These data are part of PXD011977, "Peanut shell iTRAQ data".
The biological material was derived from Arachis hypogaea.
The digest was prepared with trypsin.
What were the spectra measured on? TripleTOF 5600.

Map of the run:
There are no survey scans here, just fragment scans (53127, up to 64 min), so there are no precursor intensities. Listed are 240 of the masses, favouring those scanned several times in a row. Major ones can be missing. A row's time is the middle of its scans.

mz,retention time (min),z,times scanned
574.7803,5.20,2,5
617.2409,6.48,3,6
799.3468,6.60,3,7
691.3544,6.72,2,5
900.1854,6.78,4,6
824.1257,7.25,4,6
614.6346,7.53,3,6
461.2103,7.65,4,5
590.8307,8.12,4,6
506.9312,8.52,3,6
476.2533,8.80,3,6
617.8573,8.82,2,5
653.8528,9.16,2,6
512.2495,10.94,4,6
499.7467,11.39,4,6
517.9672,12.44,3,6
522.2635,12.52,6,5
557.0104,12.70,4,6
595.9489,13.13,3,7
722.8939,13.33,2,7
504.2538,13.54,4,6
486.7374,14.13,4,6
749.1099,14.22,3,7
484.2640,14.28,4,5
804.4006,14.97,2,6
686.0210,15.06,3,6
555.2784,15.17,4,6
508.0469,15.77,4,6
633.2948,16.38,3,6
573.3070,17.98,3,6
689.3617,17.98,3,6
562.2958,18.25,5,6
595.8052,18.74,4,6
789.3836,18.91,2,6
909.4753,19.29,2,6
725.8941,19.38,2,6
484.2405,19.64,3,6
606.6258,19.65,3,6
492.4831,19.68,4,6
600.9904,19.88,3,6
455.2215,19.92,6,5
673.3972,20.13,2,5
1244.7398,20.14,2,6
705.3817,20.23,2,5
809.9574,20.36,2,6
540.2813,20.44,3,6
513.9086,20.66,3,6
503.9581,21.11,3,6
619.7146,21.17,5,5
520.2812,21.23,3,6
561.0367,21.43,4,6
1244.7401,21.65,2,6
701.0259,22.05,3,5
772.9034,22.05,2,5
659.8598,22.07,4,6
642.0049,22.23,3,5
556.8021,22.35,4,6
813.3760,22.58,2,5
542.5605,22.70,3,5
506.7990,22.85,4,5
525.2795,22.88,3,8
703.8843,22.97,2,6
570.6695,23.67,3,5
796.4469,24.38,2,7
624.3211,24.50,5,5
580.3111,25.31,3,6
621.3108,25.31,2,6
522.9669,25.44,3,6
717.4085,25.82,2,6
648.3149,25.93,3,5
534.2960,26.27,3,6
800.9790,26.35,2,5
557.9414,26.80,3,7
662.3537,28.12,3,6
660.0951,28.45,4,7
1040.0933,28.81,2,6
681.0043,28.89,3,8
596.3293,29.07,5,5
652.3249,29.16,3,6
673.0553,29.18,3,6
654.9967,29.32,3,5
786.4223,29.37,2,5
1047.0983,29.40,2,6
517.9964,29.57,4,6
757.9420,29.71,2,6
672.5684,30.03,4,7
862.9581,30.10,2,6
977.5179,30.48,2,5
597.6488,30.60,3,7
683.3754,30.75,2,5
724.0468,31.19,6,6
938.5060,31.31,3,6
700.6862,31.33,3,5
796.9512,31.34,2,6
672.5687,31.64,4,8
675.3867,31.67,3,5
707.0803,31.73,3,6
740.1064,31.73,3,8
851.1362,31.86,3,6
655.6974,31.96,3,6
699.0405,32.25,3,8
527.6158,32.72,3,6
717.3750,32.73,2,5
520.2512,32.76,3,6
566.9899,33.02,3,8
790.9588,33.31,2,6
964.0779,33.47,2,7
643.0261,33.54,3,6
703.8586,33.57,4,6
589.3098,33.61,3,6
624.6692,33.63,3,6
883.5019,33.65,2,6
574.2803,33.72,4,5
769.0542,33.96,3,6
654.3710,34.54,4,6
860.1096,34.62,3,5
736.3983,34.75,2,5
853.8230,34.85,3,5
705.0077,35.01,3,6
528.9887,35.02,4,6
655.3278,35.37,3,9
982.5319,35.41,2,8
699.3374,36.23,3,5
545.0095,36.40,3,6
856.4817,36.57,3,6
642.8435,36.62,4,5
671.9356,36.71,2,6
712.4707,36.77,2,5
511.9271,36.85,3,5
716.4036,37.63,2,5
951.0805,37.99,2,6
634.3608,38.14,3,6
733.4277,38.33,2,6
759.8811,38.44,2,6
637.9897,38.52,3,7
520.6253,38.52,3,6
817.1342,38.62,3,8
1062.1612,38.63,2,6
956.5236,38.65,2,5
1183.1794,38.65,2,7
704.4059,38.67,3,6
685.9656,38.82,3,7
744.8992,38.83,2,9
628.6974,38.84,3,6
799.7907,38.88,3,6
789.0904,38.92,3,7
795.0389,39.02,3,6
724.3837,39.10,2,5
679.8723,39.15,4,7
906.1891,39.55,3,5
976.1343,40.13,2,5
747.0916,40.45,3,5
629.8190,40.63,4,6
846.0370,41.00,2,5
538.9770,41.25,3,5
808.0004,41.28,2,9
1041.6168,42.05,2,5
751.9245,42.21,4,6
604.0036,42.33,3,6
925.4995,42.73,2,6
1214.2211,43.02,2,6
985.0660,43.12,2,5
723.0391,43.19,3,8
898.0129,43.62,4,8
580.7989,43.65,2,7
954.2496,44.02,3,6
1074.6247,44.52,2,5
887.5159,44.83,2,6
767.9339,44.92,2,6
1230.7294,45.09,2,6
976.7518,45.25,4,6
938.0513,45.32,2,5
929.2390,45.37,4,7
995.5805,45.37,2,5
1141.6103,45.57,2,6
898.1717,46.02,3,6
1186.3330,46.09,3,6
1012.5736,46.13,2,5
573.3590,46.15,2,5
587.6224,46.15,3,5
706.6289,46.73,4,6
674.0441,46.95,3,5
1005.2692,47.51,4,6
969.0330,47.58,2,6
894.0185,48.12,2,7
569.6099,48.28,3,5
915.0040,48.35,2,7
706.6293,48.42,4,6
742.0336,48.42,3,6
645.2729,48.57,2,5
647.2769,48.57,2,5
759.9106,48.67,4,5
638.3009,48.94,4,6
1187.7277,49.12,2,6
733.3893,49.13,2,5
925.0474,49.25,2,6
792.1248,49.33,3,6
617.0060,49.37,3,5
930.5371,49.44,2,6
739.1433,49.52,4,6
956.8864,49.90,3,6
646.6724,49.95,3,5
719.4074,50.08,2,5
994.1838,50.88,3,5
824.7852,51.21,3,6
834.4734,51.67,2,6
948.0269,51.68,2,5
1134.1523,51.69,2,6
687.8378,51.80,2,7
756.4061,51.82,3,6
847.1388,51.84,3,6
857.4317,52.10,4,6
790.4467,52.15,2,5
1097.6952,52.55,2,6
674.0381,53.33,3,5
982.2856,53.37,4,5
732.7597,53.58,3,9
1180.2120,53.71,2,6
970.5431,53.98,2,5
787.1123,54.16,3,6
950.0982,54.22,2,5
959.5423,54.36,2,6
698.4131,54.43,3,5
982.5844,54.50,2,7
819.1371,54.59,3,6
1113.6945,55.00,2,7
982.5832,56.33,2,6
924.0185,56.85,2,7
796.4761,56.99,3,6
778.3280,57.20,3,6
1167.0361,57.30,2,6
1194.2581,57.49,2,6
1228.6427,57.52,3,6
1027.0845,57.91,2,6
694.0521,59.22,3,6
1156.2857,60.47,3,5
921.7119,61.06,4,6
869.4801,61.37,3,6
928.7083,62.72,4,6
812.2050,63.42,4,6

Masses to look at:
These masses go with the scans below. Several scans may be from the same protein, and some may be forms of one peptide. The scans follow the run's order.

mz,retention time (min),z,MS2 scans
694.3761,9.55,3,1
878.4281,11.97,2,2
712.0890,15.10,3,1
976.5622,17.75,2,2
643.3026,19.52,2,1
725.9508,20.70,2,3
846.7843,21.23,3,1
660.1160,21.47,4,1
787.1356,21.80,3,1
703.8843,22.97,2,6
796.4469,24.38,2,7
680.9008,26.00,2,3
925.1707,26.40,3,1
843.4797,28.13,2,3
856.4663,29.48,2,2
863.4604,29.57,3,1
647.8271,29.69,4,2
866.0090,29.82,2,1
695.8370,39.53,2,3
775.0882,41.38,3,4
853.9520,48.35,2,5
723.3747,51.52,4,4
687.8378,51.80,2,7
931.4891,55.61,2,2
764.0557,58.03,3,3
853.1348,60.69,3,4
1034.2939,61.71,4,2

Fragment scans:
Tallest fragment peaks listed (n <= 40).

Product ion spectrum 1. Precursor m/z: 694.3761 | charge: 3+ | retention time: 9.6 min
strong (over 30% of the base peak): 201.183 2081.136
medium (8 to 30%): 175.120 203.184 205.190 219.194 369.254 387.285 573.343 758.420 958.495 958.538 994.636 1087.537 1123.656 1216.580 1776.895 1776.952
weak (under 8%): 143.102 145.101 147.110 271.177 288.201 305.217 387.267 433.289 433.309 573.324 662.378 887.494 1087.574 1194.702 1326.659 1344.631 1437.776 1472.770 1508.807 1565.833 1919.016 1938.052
Top candidate: (+304.21)-K(+304.21)QEEAENAGEVLR, high
Protein: ACT domain-containing protein (Ahy_B03g068763, A0A445AAT5)
Identified fragments: y1 175.120, y2-NH3 271.177, y2 288.201, b1^2+ 369.254, y3 387.267, b2^2+ 433.289, y5 573.343, b6^2+ 662.378, y7 758.420, y9 958.495, y10 1087.537, b4 1123.656, b5 1194.702, y11 1216.580, y12 1344.631, b7 1437.776, b8 1508.807, b9 1565.833, b11-NH3 1776.895, p 2081.136

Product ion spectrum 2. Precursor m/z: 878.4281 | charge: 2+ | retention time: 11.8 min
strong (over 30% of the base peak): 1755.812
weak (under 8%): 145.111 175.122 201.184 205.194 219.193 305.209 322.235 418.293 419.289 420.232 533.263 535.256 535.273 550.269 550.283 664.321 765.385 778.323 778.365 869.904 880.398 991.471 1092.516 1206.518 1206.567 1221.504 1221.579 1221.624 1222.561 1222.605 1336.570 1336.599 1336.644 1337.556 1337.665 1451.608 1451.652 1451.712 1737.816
Top candidate: (+304.21)-DDENVNSQPFMR, high
Protein: Ribulose bisphosphate carboxylase large chain (Ahy_B02g059664, A0A445AH34)
Identified fragments: y1 175.122, b1 420.232, y4-NH3 533.263, b2 535.273, y4 550.283, b3 664.321, y6 765.385, b4 778.365, p-NH3^2+ 869.904, b6 991.471, y9 1092.516, b8 1206.567, y10 1221.579, y11 1336.599

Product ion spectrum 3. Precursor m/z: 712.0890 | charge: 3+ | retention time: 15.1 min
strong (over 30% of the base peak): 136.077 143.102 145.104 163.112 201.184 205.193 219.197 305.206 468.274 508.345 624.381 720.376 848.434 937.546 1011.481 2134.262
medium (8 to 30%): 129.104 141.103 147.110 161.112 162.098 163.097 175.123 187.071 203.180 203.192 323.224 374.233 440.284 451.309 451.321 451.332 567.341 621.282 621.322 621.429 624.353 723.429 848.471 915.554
Top candidate: (+304.21)-YVGVVDVTNK(+304.21)K(+304.21), high
Protein: ACT domain-containing protein (Ahy_B03g068763, A0A445AAT5)
Identified fragments: imm. Y 136.077, a1 440.284, y1 451.321, b1 468.274, b2 567.341, b4 723.429

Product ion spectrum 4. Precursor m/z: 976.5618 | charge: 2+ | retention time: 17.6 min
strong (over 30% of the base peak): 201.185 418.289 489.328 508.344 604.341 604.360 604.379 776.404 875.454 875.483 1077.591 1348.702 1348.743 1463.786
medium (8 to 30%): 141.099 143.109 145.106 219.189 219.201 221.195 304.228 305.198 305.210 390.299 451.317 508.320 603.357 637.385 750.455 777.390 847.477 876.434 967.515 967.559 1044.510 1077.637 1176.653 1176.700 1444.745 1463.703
Top candidate: (+304.21)-IAN(+0.98)GDVPETIEGK(+304.21), fairly high
Protein: Clp R domain-containing protein (Ahy_A08g041178, A0A445C1V2)
Identified fragments: tag ion 305.210, a1 390.299, b1 418.289, y1 451.317, b2 489.328, y2 508.344, b3 604.360, y3 637.385, y4 750.455, b5 776.404, a6 847.477, b6 875.483, y7 1077.591, y8 1176.700, y10 1348.743, b11 1444.745

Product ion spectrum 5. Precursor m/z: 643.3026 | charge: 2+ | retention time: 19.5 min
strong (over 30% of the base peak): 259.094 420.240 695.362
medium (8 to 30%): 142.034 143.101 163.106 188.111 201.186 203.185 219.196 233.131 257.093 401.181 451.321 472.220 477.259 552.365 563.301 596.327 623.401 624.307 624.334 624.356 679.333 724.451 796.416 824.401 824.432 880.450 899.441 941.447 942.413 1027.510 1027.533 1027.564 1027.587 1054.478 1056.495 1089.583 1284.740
Top candidate: no peptide assigned

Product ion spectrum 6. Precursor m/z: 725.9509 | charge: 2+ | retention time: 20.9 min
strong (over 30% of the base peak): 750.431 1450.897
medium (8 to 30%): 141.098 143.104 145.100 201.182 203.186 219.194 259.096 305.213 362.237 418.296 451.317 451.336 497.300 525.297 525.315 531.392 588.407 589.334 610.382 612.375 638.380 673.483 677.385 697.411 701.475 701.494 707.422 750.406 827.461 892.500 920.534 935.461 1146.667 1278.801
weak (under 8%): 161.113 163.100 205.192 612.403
Top candidate: (+304.21)-LLGIPSDK(+304.21), high
Protein: Acetoacetyl-coenzyme A thiolase (ACAT, A0A0R4UZT6)
Identified fragments: tag ion 305.213, b1 418.296, y1 451.317, b3 588.407, b4 701.494, y4 750.431, y6 920.534

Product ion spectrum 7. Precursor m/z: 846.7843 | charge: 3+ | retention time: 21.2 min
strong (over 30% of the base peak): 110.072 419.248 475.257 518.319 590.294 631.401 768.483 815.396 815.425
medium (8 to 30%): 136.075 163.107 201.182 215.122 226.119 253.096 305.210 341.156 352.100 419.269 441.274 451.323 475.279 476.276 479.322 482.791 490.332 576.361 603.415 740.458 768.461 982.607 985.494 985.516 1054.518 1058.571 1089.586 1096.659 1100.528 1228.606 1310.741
Top candidate: (+304.21)-NVLHLTNVDQNGLPQN(+0.98)GSVGR selected as M+1, fairly high
Protein: Legume lectin domain-containing protein (Ahy_A07g036498, A0A445CGD5)
Identified fragments: imm. H 110.072, int. PQ 226.119, tag ion 305.210, b1 419.248, b5^2+ 441.274, y5 475.257, b6-H2O^2+ 482.791, a2 490.332, b2 518.319, y6 590.294, a3 603.415, b3 631.401, b4 768.461, y8 815.396, b6 982.607, y10 985.516, b7 1096.659, b9 1310.741

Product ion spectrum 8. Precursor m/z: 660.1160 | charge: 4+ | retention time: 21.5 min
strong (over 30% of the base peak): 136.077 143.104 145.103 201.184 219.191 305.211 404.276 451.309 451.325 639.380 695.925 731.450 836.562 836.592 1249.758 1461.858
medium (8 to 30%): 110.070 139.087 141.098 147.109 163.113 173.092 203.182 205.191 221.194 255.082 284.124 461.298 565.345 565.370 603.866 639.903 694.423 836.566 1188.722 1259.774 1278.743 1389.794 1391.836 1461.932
Top candidate: (+304.21)-VK(+304.21)PGESALAFYTAENK(+304.21), high
Protein: Cytochrome c oxidase assembly protein (Ahy_A07g030975, A0A445C2F1)
Identified fragments: imm. Y 136.077, int. PGE 284.124, tag ion 305.211, b1 404.276, y1 451.325, y2 565.370, b6^2+ 603.866, b7^2+ 639.380, b8^2+ 695.925, b9^2+ 731.450, b2 836.592, b6-H2O 1188.722, b7-H2O 1259.774

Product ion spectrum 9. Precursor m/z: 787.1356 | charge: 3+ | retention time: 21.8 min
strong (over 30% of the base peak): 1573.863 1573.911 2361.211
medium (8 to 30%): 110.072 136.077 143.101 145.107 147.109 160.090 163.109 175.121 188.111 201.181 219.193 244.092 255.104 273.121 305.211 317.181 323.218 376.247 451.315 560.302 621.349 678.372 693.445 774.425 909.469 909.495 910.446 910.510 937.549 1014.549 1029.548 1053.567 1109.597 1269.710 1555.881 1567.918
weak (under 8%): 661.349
Top candidate: no peptide assigned

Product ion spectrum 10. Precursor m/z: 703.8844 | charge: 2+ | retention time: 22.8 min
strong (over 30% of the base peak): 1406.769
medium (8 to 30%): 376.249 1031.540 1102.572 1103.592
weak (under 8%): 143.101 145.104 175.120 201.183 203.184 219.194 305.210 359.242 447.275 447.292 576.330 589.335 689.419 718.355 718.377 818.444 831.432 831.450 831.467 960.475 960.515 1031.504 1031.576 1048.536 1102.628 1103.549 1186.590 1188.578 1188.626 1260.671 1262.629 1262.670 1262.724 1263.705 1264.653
Top candidate: (+304.21)-AAELETELAR, high
Protein: Uncharacterized protein (Ahy_A10g049575, A0A445B7G9)
Identified fragments: y1 175.120, y3 359.242, b1 376.249, b2 447.292, b3 576.330, y5 589.335, b4 689.419, y6 718.377, b5 818.444, y7 831.450, y8 960.515, y9 1031.540, b7 1048.536

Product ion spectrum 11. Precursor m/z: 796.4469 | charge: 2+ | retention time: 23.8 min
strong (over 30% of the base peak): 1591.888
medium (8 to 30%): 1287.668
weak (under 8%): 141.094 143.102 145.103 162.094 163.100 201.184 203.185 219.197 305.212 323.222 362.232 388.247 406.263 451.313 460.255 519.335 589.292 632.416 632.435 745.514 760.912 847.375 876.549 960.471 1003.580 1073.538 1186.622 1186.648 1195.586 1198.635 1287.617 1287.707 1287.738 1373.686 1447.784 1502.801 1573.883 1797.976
Top candidate: (+304.21)-TLILEEERVDA, high
Protein: Small ribosomal subunit protein uS5 (Ahy_A02g005645, A0A445E7V8)
Identified fragments: tag ion 305.212, b1 406.263, y4 460.255, b2 519.335, y5 589.292, b3 632.435, b4 745.514, y7 847.375, y8 960.471, b6 1003.580, y9 1073.538, y10 1186.622, p 1591.888

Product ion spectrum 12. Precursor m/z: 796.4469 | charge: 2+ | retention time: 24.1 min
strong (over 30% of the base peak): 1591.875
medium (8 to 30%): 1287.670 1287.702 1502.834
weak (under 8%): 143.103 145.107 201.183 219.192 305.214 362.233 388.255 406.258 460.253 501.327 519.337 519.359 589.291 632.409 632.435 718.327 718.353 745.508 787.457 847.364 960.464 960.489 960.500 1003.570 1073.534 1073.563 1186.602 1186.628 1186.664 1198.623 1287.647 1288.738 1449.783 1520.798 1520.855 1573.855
Same precursor as scan 11 and at about the same time. Shared peaks include that scan's b3, b4, y4, y5, y7, y8, y9 and y10.
Top candidate: (+304.21)-TLILEEERVDA, high
Protein: Small ribosomal subunit protein uS5 (Ahy_A02g005645, A0A445E7V8)
Identified fragments: tag ion 305.214, b1 406.258, y4 460.253, b2-H2O 501.327, b2 519.337, y5 589.291, b3 632.435, y6 718.327, b4 745.508, y7 847.364, y8 960.464, y9 1073.534, y10 1186.628, b8 1288.738, b10 1502.834, p 1591.875

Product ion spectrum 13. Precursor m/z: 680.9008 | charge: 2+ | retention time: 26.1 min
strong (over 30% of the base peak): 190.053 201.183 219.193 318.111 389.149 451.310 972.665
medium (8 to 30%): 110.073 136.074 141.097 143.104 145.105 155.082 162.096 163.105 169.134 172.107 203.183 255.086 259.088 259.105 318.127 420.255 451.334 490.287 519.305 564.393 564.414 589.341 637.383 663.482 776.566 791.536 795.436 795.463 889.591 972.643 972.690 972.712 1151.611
Top candidate: (+42.01)-M(+15.99)QAPVLVLK(+304.21), high
Protein: T-complex protein 1 subunit gamma (Ahy_B09g097473, A0A444XPS3)
Identified fragments: b1 190.053, b2 318.111, b3 389.149, y1 451.310, y2 564.393, y3 663.482, y4 776.566, y6 972.665

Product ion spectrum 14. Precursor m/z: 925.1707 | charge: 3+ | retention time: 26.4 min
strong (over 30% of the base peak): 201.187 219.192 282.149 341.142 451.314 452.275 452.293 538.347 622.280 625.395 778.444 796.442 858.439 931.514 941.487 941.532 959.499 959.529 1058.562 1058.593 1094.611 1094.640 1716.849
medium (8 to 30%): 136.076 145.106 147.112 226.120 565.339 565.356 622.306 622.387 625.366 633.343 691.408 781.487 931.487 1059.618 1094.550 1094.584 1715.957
Top candidate: (+304.21)-FLGSSYVPPSPQDPDTGVSSK(+304.21), high
Protein: 2-hydroxyisoflavanone dehydratase (DS421_19g674220, A0A6B9VE38)
Identified fragments: imm. Y 136.076, int. PQD 341.142, y1 451.314, b1 452.275, y2 538.347, b2 565.356, int. PPSPQD 622.280, b3 622.387, b4-H2O 691.408, b5-H2O 778.444, y5 781.487, b5 796.442, y14^2+ 858.439, a6 931.514, b6-H2O 941.487, b6 959.499, b7 1058.593, y8 1094.611

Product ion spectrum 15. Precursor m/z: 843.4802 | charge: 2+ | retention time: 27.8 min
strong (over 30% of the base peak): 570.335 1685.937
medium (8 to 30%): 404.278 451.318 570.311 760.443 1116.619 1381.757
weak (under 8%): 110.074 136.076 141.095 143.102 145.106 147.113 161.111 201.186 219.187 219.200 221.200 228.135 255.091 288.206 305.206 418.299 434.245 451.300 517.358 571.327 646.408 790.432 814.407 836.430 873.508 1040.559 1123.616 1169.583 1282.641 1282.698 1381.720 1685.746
Top candidate: (+304.21)-VLENLGADPANIR, high
Protein: a variant or close relative of Clp R domain-containing protein (Ahy_A08g041178, A0A445C1V2)
Identified fragments: y2 288.206, b1 404.278, b2 517.358, y5 570.335, b3 646.408, b4 760.443, y10 1040.559, b8 1116.619, y11 1169.583, y12 1282.698, b11-NH3 1381.720, p 1685.937

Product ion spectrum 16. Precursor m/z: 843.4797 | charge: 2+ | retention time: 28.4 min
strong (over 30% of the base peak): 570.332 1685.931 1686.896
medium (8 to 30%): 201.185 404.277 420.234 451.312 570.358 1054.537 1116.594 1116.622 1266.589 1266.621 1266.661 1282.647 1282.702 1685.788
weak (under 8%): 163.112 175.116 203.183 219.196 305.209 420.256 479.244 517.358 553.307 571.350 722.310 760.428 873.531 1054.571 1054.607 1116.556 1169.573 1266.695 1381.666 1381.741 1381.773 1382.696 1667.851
The same precursor as scan 15. Shared peaks include scan 15's b1, b2, b4, b8, y5 and y11.
Top candidate: (+304.21)-VLENLGADPANIR, fairly high
Protein: a variant or close relative of Clp R domain-containing protein (Ahy_A08g041178, A0A445C1V2)
Identified fragments: y1 175.116, tag ion 305.209, b1 404.277, b2 517.358, y5-NH3 553.307, y5 570.332, b4 760.428, b5 873.531, b8 1116.622, y11 1169.573, b10-H2O 1266.695, y12 1282.647, b11-NH3 1381.741, p 1685.931

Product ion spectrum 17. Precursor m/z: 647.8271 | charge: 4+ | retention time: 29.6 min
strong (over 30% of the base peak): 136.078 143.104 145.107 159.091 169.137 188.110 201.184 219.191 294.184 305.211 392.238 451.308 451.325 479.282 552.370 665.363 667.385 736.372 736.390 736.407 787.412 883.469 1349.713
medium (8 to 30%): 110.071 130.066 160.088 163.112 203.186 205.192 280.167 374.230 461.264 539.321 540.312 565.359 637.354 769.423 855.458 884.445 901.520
Top candidate: (+304.21)-SSWAFLNEPPVTESSSNK(+304.21), fairly high
Protein: Uncharacterized protein (Ahy_B06g086129, A0A444YWT5)
Identified fragments: imm. W 159.091, int. PPV 294.184, tag ion 305.211, b1 392.238, y1 451.325, b2-H2O 461.264, b2 479.282, y2 565.359, a3 637.354, b3 665.363, b4 736.390, b5 883.469, y10 1349.713

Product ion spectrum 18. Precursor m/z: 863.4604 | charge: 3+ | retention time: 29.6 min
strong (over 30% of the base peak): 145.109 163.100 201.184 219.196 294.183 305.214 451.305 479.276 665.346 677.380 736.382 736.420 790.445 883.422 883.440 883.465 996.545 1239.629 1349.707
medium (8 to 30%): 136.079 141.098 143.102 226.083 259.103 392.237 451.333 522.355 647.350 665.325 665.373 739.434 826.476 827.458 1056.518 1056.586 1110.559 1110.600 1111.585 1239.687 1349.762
Same neutral mass as scan 17, at another charge and at about the same time. The peaks in common include that scan's b1, b2, b4, b5 and y10.
Top candidate: (+304.21)-SSWAFLNEPPVTESSSNK(+304.21), high
Protein: Uncharacterized protein (Ahy_B06g086129, A0A444YWT5)
Identified fragments: int. PPV 294.183, tag ion 305.214, b1 392.237, b2 479.276, b3-H2O 647.350, b3 665.346, b4 736.382, y4 739.434, b5 883.465, b6 996.545, b7 1110.600, b8 1239.629, y10 1349.707

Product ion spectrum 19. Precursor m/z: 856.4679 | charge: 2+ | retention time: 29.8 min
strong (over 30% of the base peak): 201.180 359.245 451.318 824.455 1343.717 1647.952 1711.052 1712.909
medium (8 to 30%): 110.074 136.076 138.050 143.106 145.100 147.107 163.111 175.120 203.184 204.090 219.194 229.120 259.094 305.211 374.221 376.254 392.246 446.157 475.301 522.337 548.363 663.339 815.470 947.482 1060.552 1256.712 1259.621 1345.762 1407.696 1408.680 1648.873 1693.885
Top candidate: (+304.21)-SM(+15.99)LLSESGIDLAR, fairly high
Protein: ACT domain-containing protein (Ahy_B03g068763, A0A445AAT5)
Identified fragments: y1 175.120, tag ion 305.211, y3 359.245, b1 392.246, y9 947.482, y10 1060.552

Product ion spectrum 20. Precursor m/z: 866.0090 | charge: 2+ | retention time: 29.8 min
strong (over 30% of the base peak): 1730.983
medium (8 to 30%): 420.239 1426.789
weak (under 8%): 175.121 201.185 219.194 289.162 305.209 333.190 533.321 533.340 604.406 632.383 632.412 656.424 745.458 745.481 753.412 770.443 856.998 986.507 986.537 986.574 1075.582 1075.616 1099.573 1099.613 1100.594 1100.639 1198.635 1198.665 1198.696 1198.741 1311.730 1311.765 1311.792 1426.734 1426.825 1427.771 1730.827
Top candidate: (+304.21)-DIVISENPLISAR, high
Protein: 2-hydroxyisoflavanone dehydratase (DS421_19g674220, A0A6B9VE38)
Identified fragments: y1 175.121, y3 333.190, b1 420.239, b2 533.321, a3 604.406, b3 632.383, b4 745.481, y7-NH3 753.412, y7 770.443, p-H2O^2+ 856.998, y9 986.537, b7 1075.582, y10 1099.613, y11 1198.665, y12 1311.765

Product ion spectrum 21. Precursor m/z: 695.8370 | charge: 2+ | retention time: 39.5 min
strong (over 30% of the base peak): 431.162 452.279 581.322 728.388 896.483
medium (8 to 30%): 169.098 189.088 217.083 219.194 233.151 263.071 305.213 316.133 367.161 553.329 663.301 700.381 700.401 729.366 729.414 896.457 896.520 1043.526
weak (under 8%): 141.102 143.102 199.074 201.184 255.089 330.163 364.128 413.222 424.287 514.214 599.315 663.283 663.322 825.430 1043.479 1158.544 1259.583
Top candidate: (+304.21)-FEFPAM(+15.99)DTL, high
Protein: Ribulose bisphosphate carboxylase large chain (Ahy_B02g059664, A0A445AH34)
Identified fragments: int. PA-CO 141.102, int. PA 169.098, int. DT-CO 189.088, int. DT 217.083, y2 233.151, int. M(+15.99)D 263.071, tag ion 305.213, int. PAM(+15.99) 316.133, y3-H2O 330.163, a1 424.287, b1 452.279, a2 553.329, b2 581.322, y6 663.301, a3 700.401, b3 728.388, b4 825.430, b5 896.483, b6 1043.526, b7 1158.544, b8 1259.583

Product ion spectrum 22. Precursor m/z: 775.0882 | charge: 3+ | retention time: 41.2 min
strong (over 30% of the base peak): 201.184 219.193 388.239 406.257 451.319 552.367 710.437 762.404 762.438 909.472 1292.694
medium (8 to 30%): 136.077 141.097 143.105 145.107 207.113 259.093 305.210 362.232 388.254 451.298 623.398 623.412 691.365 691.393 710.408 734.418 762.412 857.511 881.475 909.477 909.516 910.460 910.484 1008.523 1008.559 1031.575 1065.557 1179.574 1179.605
Top candidate: (+304.21)-TPMGAFVGNLSSFSATK(+304.21), high
Protein: Acetoacetyl-coenzyme A thiolase (ACAT, A0A0R4UZT6)
Identified fragments: tag ion 305.210, b1 406.257, y1 451.319, y2 552.367, y3 623.398, b4 691.365, y4 710.437, a5 734.418, b5 762.412, y5 857.511, b6 909.477, b6 isotope 910.484, b7 1008.559, y7 1031.575, b8 1065.557, b9 1179.605, b10 1292.694

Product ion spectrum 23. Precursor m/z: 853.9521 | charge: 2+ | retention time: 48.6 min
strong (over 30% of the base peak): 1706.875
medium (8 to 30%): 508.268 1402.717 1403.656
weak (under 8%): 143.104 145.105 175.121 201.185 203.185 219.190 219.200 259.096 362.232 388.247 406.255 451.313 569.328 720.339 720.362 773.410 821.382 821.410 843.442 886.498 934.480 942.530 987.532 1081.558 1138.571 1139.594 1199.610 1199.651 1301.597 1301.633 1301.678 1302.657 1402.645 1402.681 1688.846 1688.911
Top candidate: (+304.21)-TYGFLTPDFWR, high
Protein: Small ribosomal subunit protein uS5 (Ahy_A02g005645, A0A445E7V8)
Identified fragments: y1 175.121, b1 406.255, y3 508.268, b2 569.328, y5 720.339, b4 773.410, y6 821.382, b5 886.498, y7 934.480, b6 987.532, y8 1081.558, y9 1138.571, b8 1199.610, y10 1301.633, p 1706.875

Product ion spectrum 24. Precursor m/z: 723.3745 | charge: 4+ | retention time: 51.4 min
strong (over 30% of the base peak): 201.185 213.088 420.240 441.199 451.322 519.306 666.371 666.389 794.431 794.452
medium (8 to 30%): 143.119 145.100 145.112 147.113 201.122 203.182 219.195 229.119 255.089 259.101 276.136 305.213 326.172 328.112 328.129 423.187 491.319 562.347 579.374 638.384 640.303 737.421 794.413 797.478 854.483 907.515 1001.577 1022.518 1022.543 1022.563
Top candidate: (+304.21)-DVFAGIDPDLDAQVEFGAFQK(+304.21), high
Protein: Photosystem II CP47 reaction center protein (psbB, A0A191UJ98)
Identified fragments: int. ID-CO 201.122, int. DP 213.088, int. ID 229.119, int. FQ 276.136, tag ion 305.213, int. IDP 326.172, int. DPD 328.112, b1 420.240, int. IDPD 441.199, y1 451.322, b2 519.306, y2-NH3 562.347, y2 579.374, a3 638.384, b3 666.371, b5 794.431, y4 797.478, b6 907.515, y6 1001.577, b7 1022.543

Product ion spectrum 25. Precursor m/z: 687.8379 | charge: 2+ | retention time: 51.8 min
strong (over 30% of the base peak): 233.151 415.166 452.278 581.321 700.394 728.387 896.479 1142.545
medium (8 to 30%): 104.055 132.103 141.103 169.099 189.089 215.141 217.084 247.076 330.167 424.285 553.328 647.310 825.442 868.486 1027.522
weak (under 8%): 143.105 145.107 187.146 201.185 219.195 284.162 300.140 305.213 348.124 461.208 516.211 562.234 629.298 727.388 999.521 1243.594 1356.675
Against scan 21, the neutral mass is about 16.00 Da lighter. The peaks in common include that scan's b1, b2, b3, b4, b5 and y2. Shifted by that mass: scan 21's b6 to 1027.522, b7 to 1142.545, b8 to 1243.594, y6 to 647.310.
Top candidate: (+304.21)-FEFPAMDTL, high
Protein: Ribulose bisphosphate carboxylase large chain (Ahy_B02g059664, A0A445AH34)
Identified fragments: imm. M 104.055, y1 132.103, y2-H2O 215.141, y2 233.151, tag ion 305.213, y3-H2O 330.167, int. MDT 348.124, int. PAMD 415.166, a1 424.285, b1 452.278, y4-H2O 461.208, int. PAMDT 516.211, a2 553.328, b2 581.321, y6-H2O 629.298, y6 647.310, a3 700.394, b3 728.387, b4 825.442, a5 868.486, b5 896.479, a6 999.521, b6 1027.522, b7 1142.545, b8 1243.594

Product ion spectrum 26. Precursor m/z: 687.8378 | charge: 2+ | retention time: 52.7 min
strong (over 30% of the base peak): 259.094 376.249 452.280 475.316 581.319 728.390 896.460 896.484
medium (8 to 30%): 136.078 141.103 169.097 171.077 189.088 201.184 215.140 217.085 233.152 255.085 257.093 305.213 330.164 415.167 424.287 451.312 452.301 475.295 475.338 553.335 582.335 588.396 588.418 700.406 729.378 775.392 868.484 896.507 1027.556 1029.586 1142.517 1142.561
Same precursor as scan 25. Shared peaks include that scan's b1, b2, b3, b5, b7 and y2.
Top candidate: (+304.21)-FEFPAMDTL, high
Protein: Ribulose bisphosphate carboxylase large chain (Ahy_B02g059664, A0A445AH34)
Identified fragments: int. PA-CO 141.103, int. PA 169.097, y2-H2O 215.140, y2 233.152, tag ion 305.213, y3-H2O 330.164, int. PAMD 415.167, a1 424.287, b1 452.280, a2 553.335, b2 581.319, a3 700.406, b3 728.390, a5 868.484, b5 896.484, b7 1142.561

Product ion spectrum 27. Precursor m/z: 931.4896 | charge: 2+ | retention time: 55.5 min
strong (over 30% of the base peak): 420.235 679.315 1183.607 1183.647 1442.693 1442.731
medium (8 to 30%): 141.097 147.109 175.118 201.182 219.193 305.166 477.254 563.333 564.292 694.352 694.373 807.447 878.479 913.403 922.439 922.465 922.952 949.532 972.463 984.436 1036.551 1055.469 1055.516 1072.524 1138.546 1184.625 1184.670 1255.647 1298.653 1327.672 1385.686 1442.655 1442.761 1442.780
Top candidate: (+304.21)-DGSDFSAAIMGALFR, high
Protein: ACT domain-containing protein (Ahy_B03g068763, A0A445AAT5)
Identified fragments: y1 175.118, y2-NH3 305.166, b1 420.235, b2 477.254, y5 563.333, b3 564.292, b4 679.315, y6 694.373, y7 807.447, y8 878.479, b6 913.403, p-H2O^2+ 922.465, p-NH3^2+ 922.952, y9 949.532, b7 984.436, y10 1036.551, b8 1055.469, y11 1183.647, y12 1298.653, y13 1385.686, y14 1442.693
Likely co-fragmented peptide: (+304.21)-FYNQDVIAAVILGTGTNAAYVER/3 at m/z 930.51, with b5 972.463, y11 1138.546, b7 1184.625, b8 1255.647

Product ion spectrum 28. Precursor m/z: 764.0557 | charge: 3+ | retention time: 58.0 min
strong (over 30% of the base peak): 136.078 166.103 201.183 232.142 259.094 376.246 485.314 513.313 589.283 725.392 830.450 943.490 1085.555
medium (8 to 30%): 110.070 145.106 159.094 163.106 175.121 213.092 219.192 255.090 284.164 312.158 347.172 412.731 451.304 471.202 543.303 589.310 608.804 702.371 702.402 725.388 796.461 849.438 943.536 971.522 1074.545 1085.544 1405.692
Top candidate: (+304.21)-AHPDVFNMMLQILEDGR, high
Protein: Clp R domain-containing protein (Ahy_A08g041178, A0A445C1V2)
Identified fragments: imm. H 110.070, y1 175.121, y2 232.142, y3 347.172, b1 376.246, b5^2+ 412.731, a2 485.314, b2 513.313, y5 589.283, b8^2+ 608.804, y6 702.371, b4 725.388, y7 830.450, y8 943.536, b6 971.522, y9 1074.545, b7 1085.555

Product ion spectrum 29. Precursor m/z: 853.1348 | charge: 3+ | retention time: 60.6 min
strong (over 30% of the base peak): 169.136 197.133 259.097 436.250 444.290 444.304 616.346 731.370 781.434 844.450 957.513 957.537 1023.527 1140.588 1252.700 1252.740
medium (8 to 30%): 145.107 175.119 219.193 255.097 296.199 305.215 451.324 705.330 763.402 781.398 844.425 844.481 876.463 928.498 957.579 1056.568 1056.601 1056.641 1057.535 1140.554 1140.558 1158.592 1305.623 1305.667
Top candidate: (+304.21)-MPTFFETFPVVLIDGDGIVR, high
Protein: Photosystem II CP47 reaction center protein (psbB, A0A191UJ98)
Identified fragments: y1 175.119, int. PVV 296.199, tag ion 305.215, b1 436.250, y4 444.290, y6 616.346, y7 731.370, b4-H2O 763.402, b4 781.434, y8 844.450, b5 928.498, y9 957.537, y10 1056.601, b6 1057.535, b7-H2O 1140.558, b7 1158.592, y12 1252.740, b8 1305.667

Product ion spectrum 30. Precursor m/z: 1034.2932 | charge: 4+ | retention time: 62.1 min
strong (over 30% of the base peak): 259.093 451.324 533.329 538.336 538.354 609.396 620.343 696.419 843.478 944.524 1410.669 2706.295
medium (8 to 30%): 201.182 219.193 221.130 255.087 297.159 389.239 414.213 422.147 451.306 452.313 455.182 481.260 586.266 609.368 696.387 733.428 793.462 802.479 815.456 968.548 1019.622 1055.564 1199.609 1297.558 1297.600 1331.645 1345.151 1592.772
Top candidate: no peptide assigned

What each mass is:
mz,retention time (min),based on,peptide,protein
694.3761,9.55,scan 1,(+304.21)-K(+304.21)QEEAENAGEVLR,ACT domain-containing protein (A0A445AAT5)
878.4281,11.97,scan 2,(+304.21)-DDENVNSQPFMR,Ribulose bisphosphate carboxylase large chain (A0A445AH34)
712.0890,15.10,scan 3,(+304.21)-YVGVVDVTNK(+304.21)K(+304.21),ACT domain-containing protein (A0A445AAT5)
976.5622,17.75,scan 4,(+304.21)-IAN(+0.98)GDVPETIEGK(+304.21),Clp R domain-containing protein (A0A445C1V2)
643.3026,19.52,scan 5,unlabelled,-
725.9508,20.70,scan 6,(+304.21)-LLGIPSDK(+304.21),ACAT
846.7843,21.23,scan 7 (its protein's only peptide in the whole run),(+304.21)-NVLHLTNVDQNGLPQN(+0.98)GSVGR selected as M+1,Legume lectin domain-containing protein (A0A445CGD5) (rests on one peptide)
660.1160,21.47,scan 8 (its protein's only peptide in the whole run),(+304.21)-VK(+304.21)PGESALAFYTAENK(+304.21),Cytochrome c oxidase assembly protein (A0A445C2F1) (rests on one peptide)
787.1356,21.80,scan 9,unlabelled,-
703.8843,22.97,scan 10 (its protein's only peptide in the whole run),(+304.21)-AAELETELAR,Uncharacterized protein (A0A445B7G9) (rests on one peptide)
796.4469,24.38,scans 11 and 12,(+304.21)-TLILEEERVDA,Small ribosomal subunit protein uS5 (A0A445E7V8)
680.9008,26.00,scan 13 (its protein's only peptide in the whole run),(+42.01)-M(+15.99)QAPVLVLK(+304.21),T-complex protein 1 subunit gamma (A0A444XPS3) (rests on one peptide)
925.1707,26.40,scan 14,(+304.21)-FLGSSYVPPSPQDPDTGVSSK(+304.21),2-hydroxyisoflavanone dehydratase (A0A6B9VE38)
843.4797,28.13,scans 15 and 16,(+304.21)-VLENLGADPANIR,a variant or close relative of Clp R domain-containing protein (A0A445C1V2)
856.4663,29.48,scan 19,(+304.21)-SM(+15.99)LLSESGIDLAR,ACT domain-containing protein (A0A445AAT5)
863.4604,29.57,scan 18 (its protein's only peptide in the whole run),(+304.21)-SSWAFLNEPPVTESSSNK(+304.21),Uncharacterized protein (A0A444YWT5) (rests on one peptide)
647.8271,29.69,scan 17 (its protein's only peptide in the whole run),(+304.21)-SSWAFLNEPPVTESSSNK(+304.21),Uncharacterized protein (A0A444YWT5) (rests on one peptide)
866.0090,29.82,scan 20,(+304.21)-DIVISENPLISAR,2-hydroxyisoflavanone dehydratase (A0A6B9VE38)
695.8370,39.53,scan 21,(+304.21)-FEFPAM(+15.99)DTL,Ribulose bisphosphate carboxylase large chain (A0A445AH34)
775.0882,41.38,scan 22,(+304.21)-TPMGAFVGNLSSFSATK(+304.21),ACAT
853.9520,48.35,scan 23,(+304.21)-TYGFLTPDFWR,Small ribosomal subunit protein uS5 (A0A445E7V8)
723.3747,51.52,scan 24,(+304.21)-DVFAGIDPDLDAQVEFGAFQK(+304.21),psbB
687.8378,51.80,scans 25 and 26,(+304.21)-FEFPAMDTL,Ribulose bisphosphate carboxylase large chain (A0A445AH34)
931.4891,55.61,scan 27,(+304.21)-DGSDFSAAIMGALFR,ACT domain-containing protein (A0A445AAT5)
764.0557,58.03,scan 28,(+304.21)-AHPDVFNMMLQILEDGR,Clp R domain-containing protein (A0A445C1V2)
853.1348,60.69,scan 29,(+304.21)-MPTFFETFPVVLIDGDGIVR,psbB
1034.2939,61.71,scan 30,unlabelled,-

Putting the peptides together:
- Scans 1, 3, 19 and 27: 4 peptides of ACT domain-containing protein (Ahy_B03g068763, A0A445AAT5). These scans cover residues 306-320, 617-629 and 842-865 of its 932 residues.
- Scans 2, 21, 25 and 26: 2 peptides of Ribulose bisphosphate carboxylase large chain (Ahy_B02g059664, A0A445AH34). These scans cover residues 209-220 and 474-482 of its 482 residues.
- Scans 4, 15, 16 and 28: 3 peptides of Clp R domain-containing protein (Ahy_A08g041178, A0A445C1V2) or of its close relatives.
- Scans 6 and 22: 2 peptides of Acetoacetyl-coenzyme A thiolase (ACAT, A0A0R4UZT6). These scans cover residues 22-38 and 341-348 of its 404 residues.
- Scans 11, 12 and 23: 2 peptides of Small ribosomal subunit protein uS5 (Ahy_A02g005645, A0A445E7V8). These scans cover residues 231-241 and 264-274 of its 274 residues.
- Scans 14 and 20: 2 peptides of 2-hydroxyisoflavanone dehydratase (DS421_19g674220, A0A6B9VE38). These scans cover residues 29-62 of its 315 residues.
- Scans 24 and 29: 2 peptides of Photosystem II CP47 reaction center protein (psbB, A0A191UJ98). These scans cover residues 359-378 and 477-497 of its 508 residues.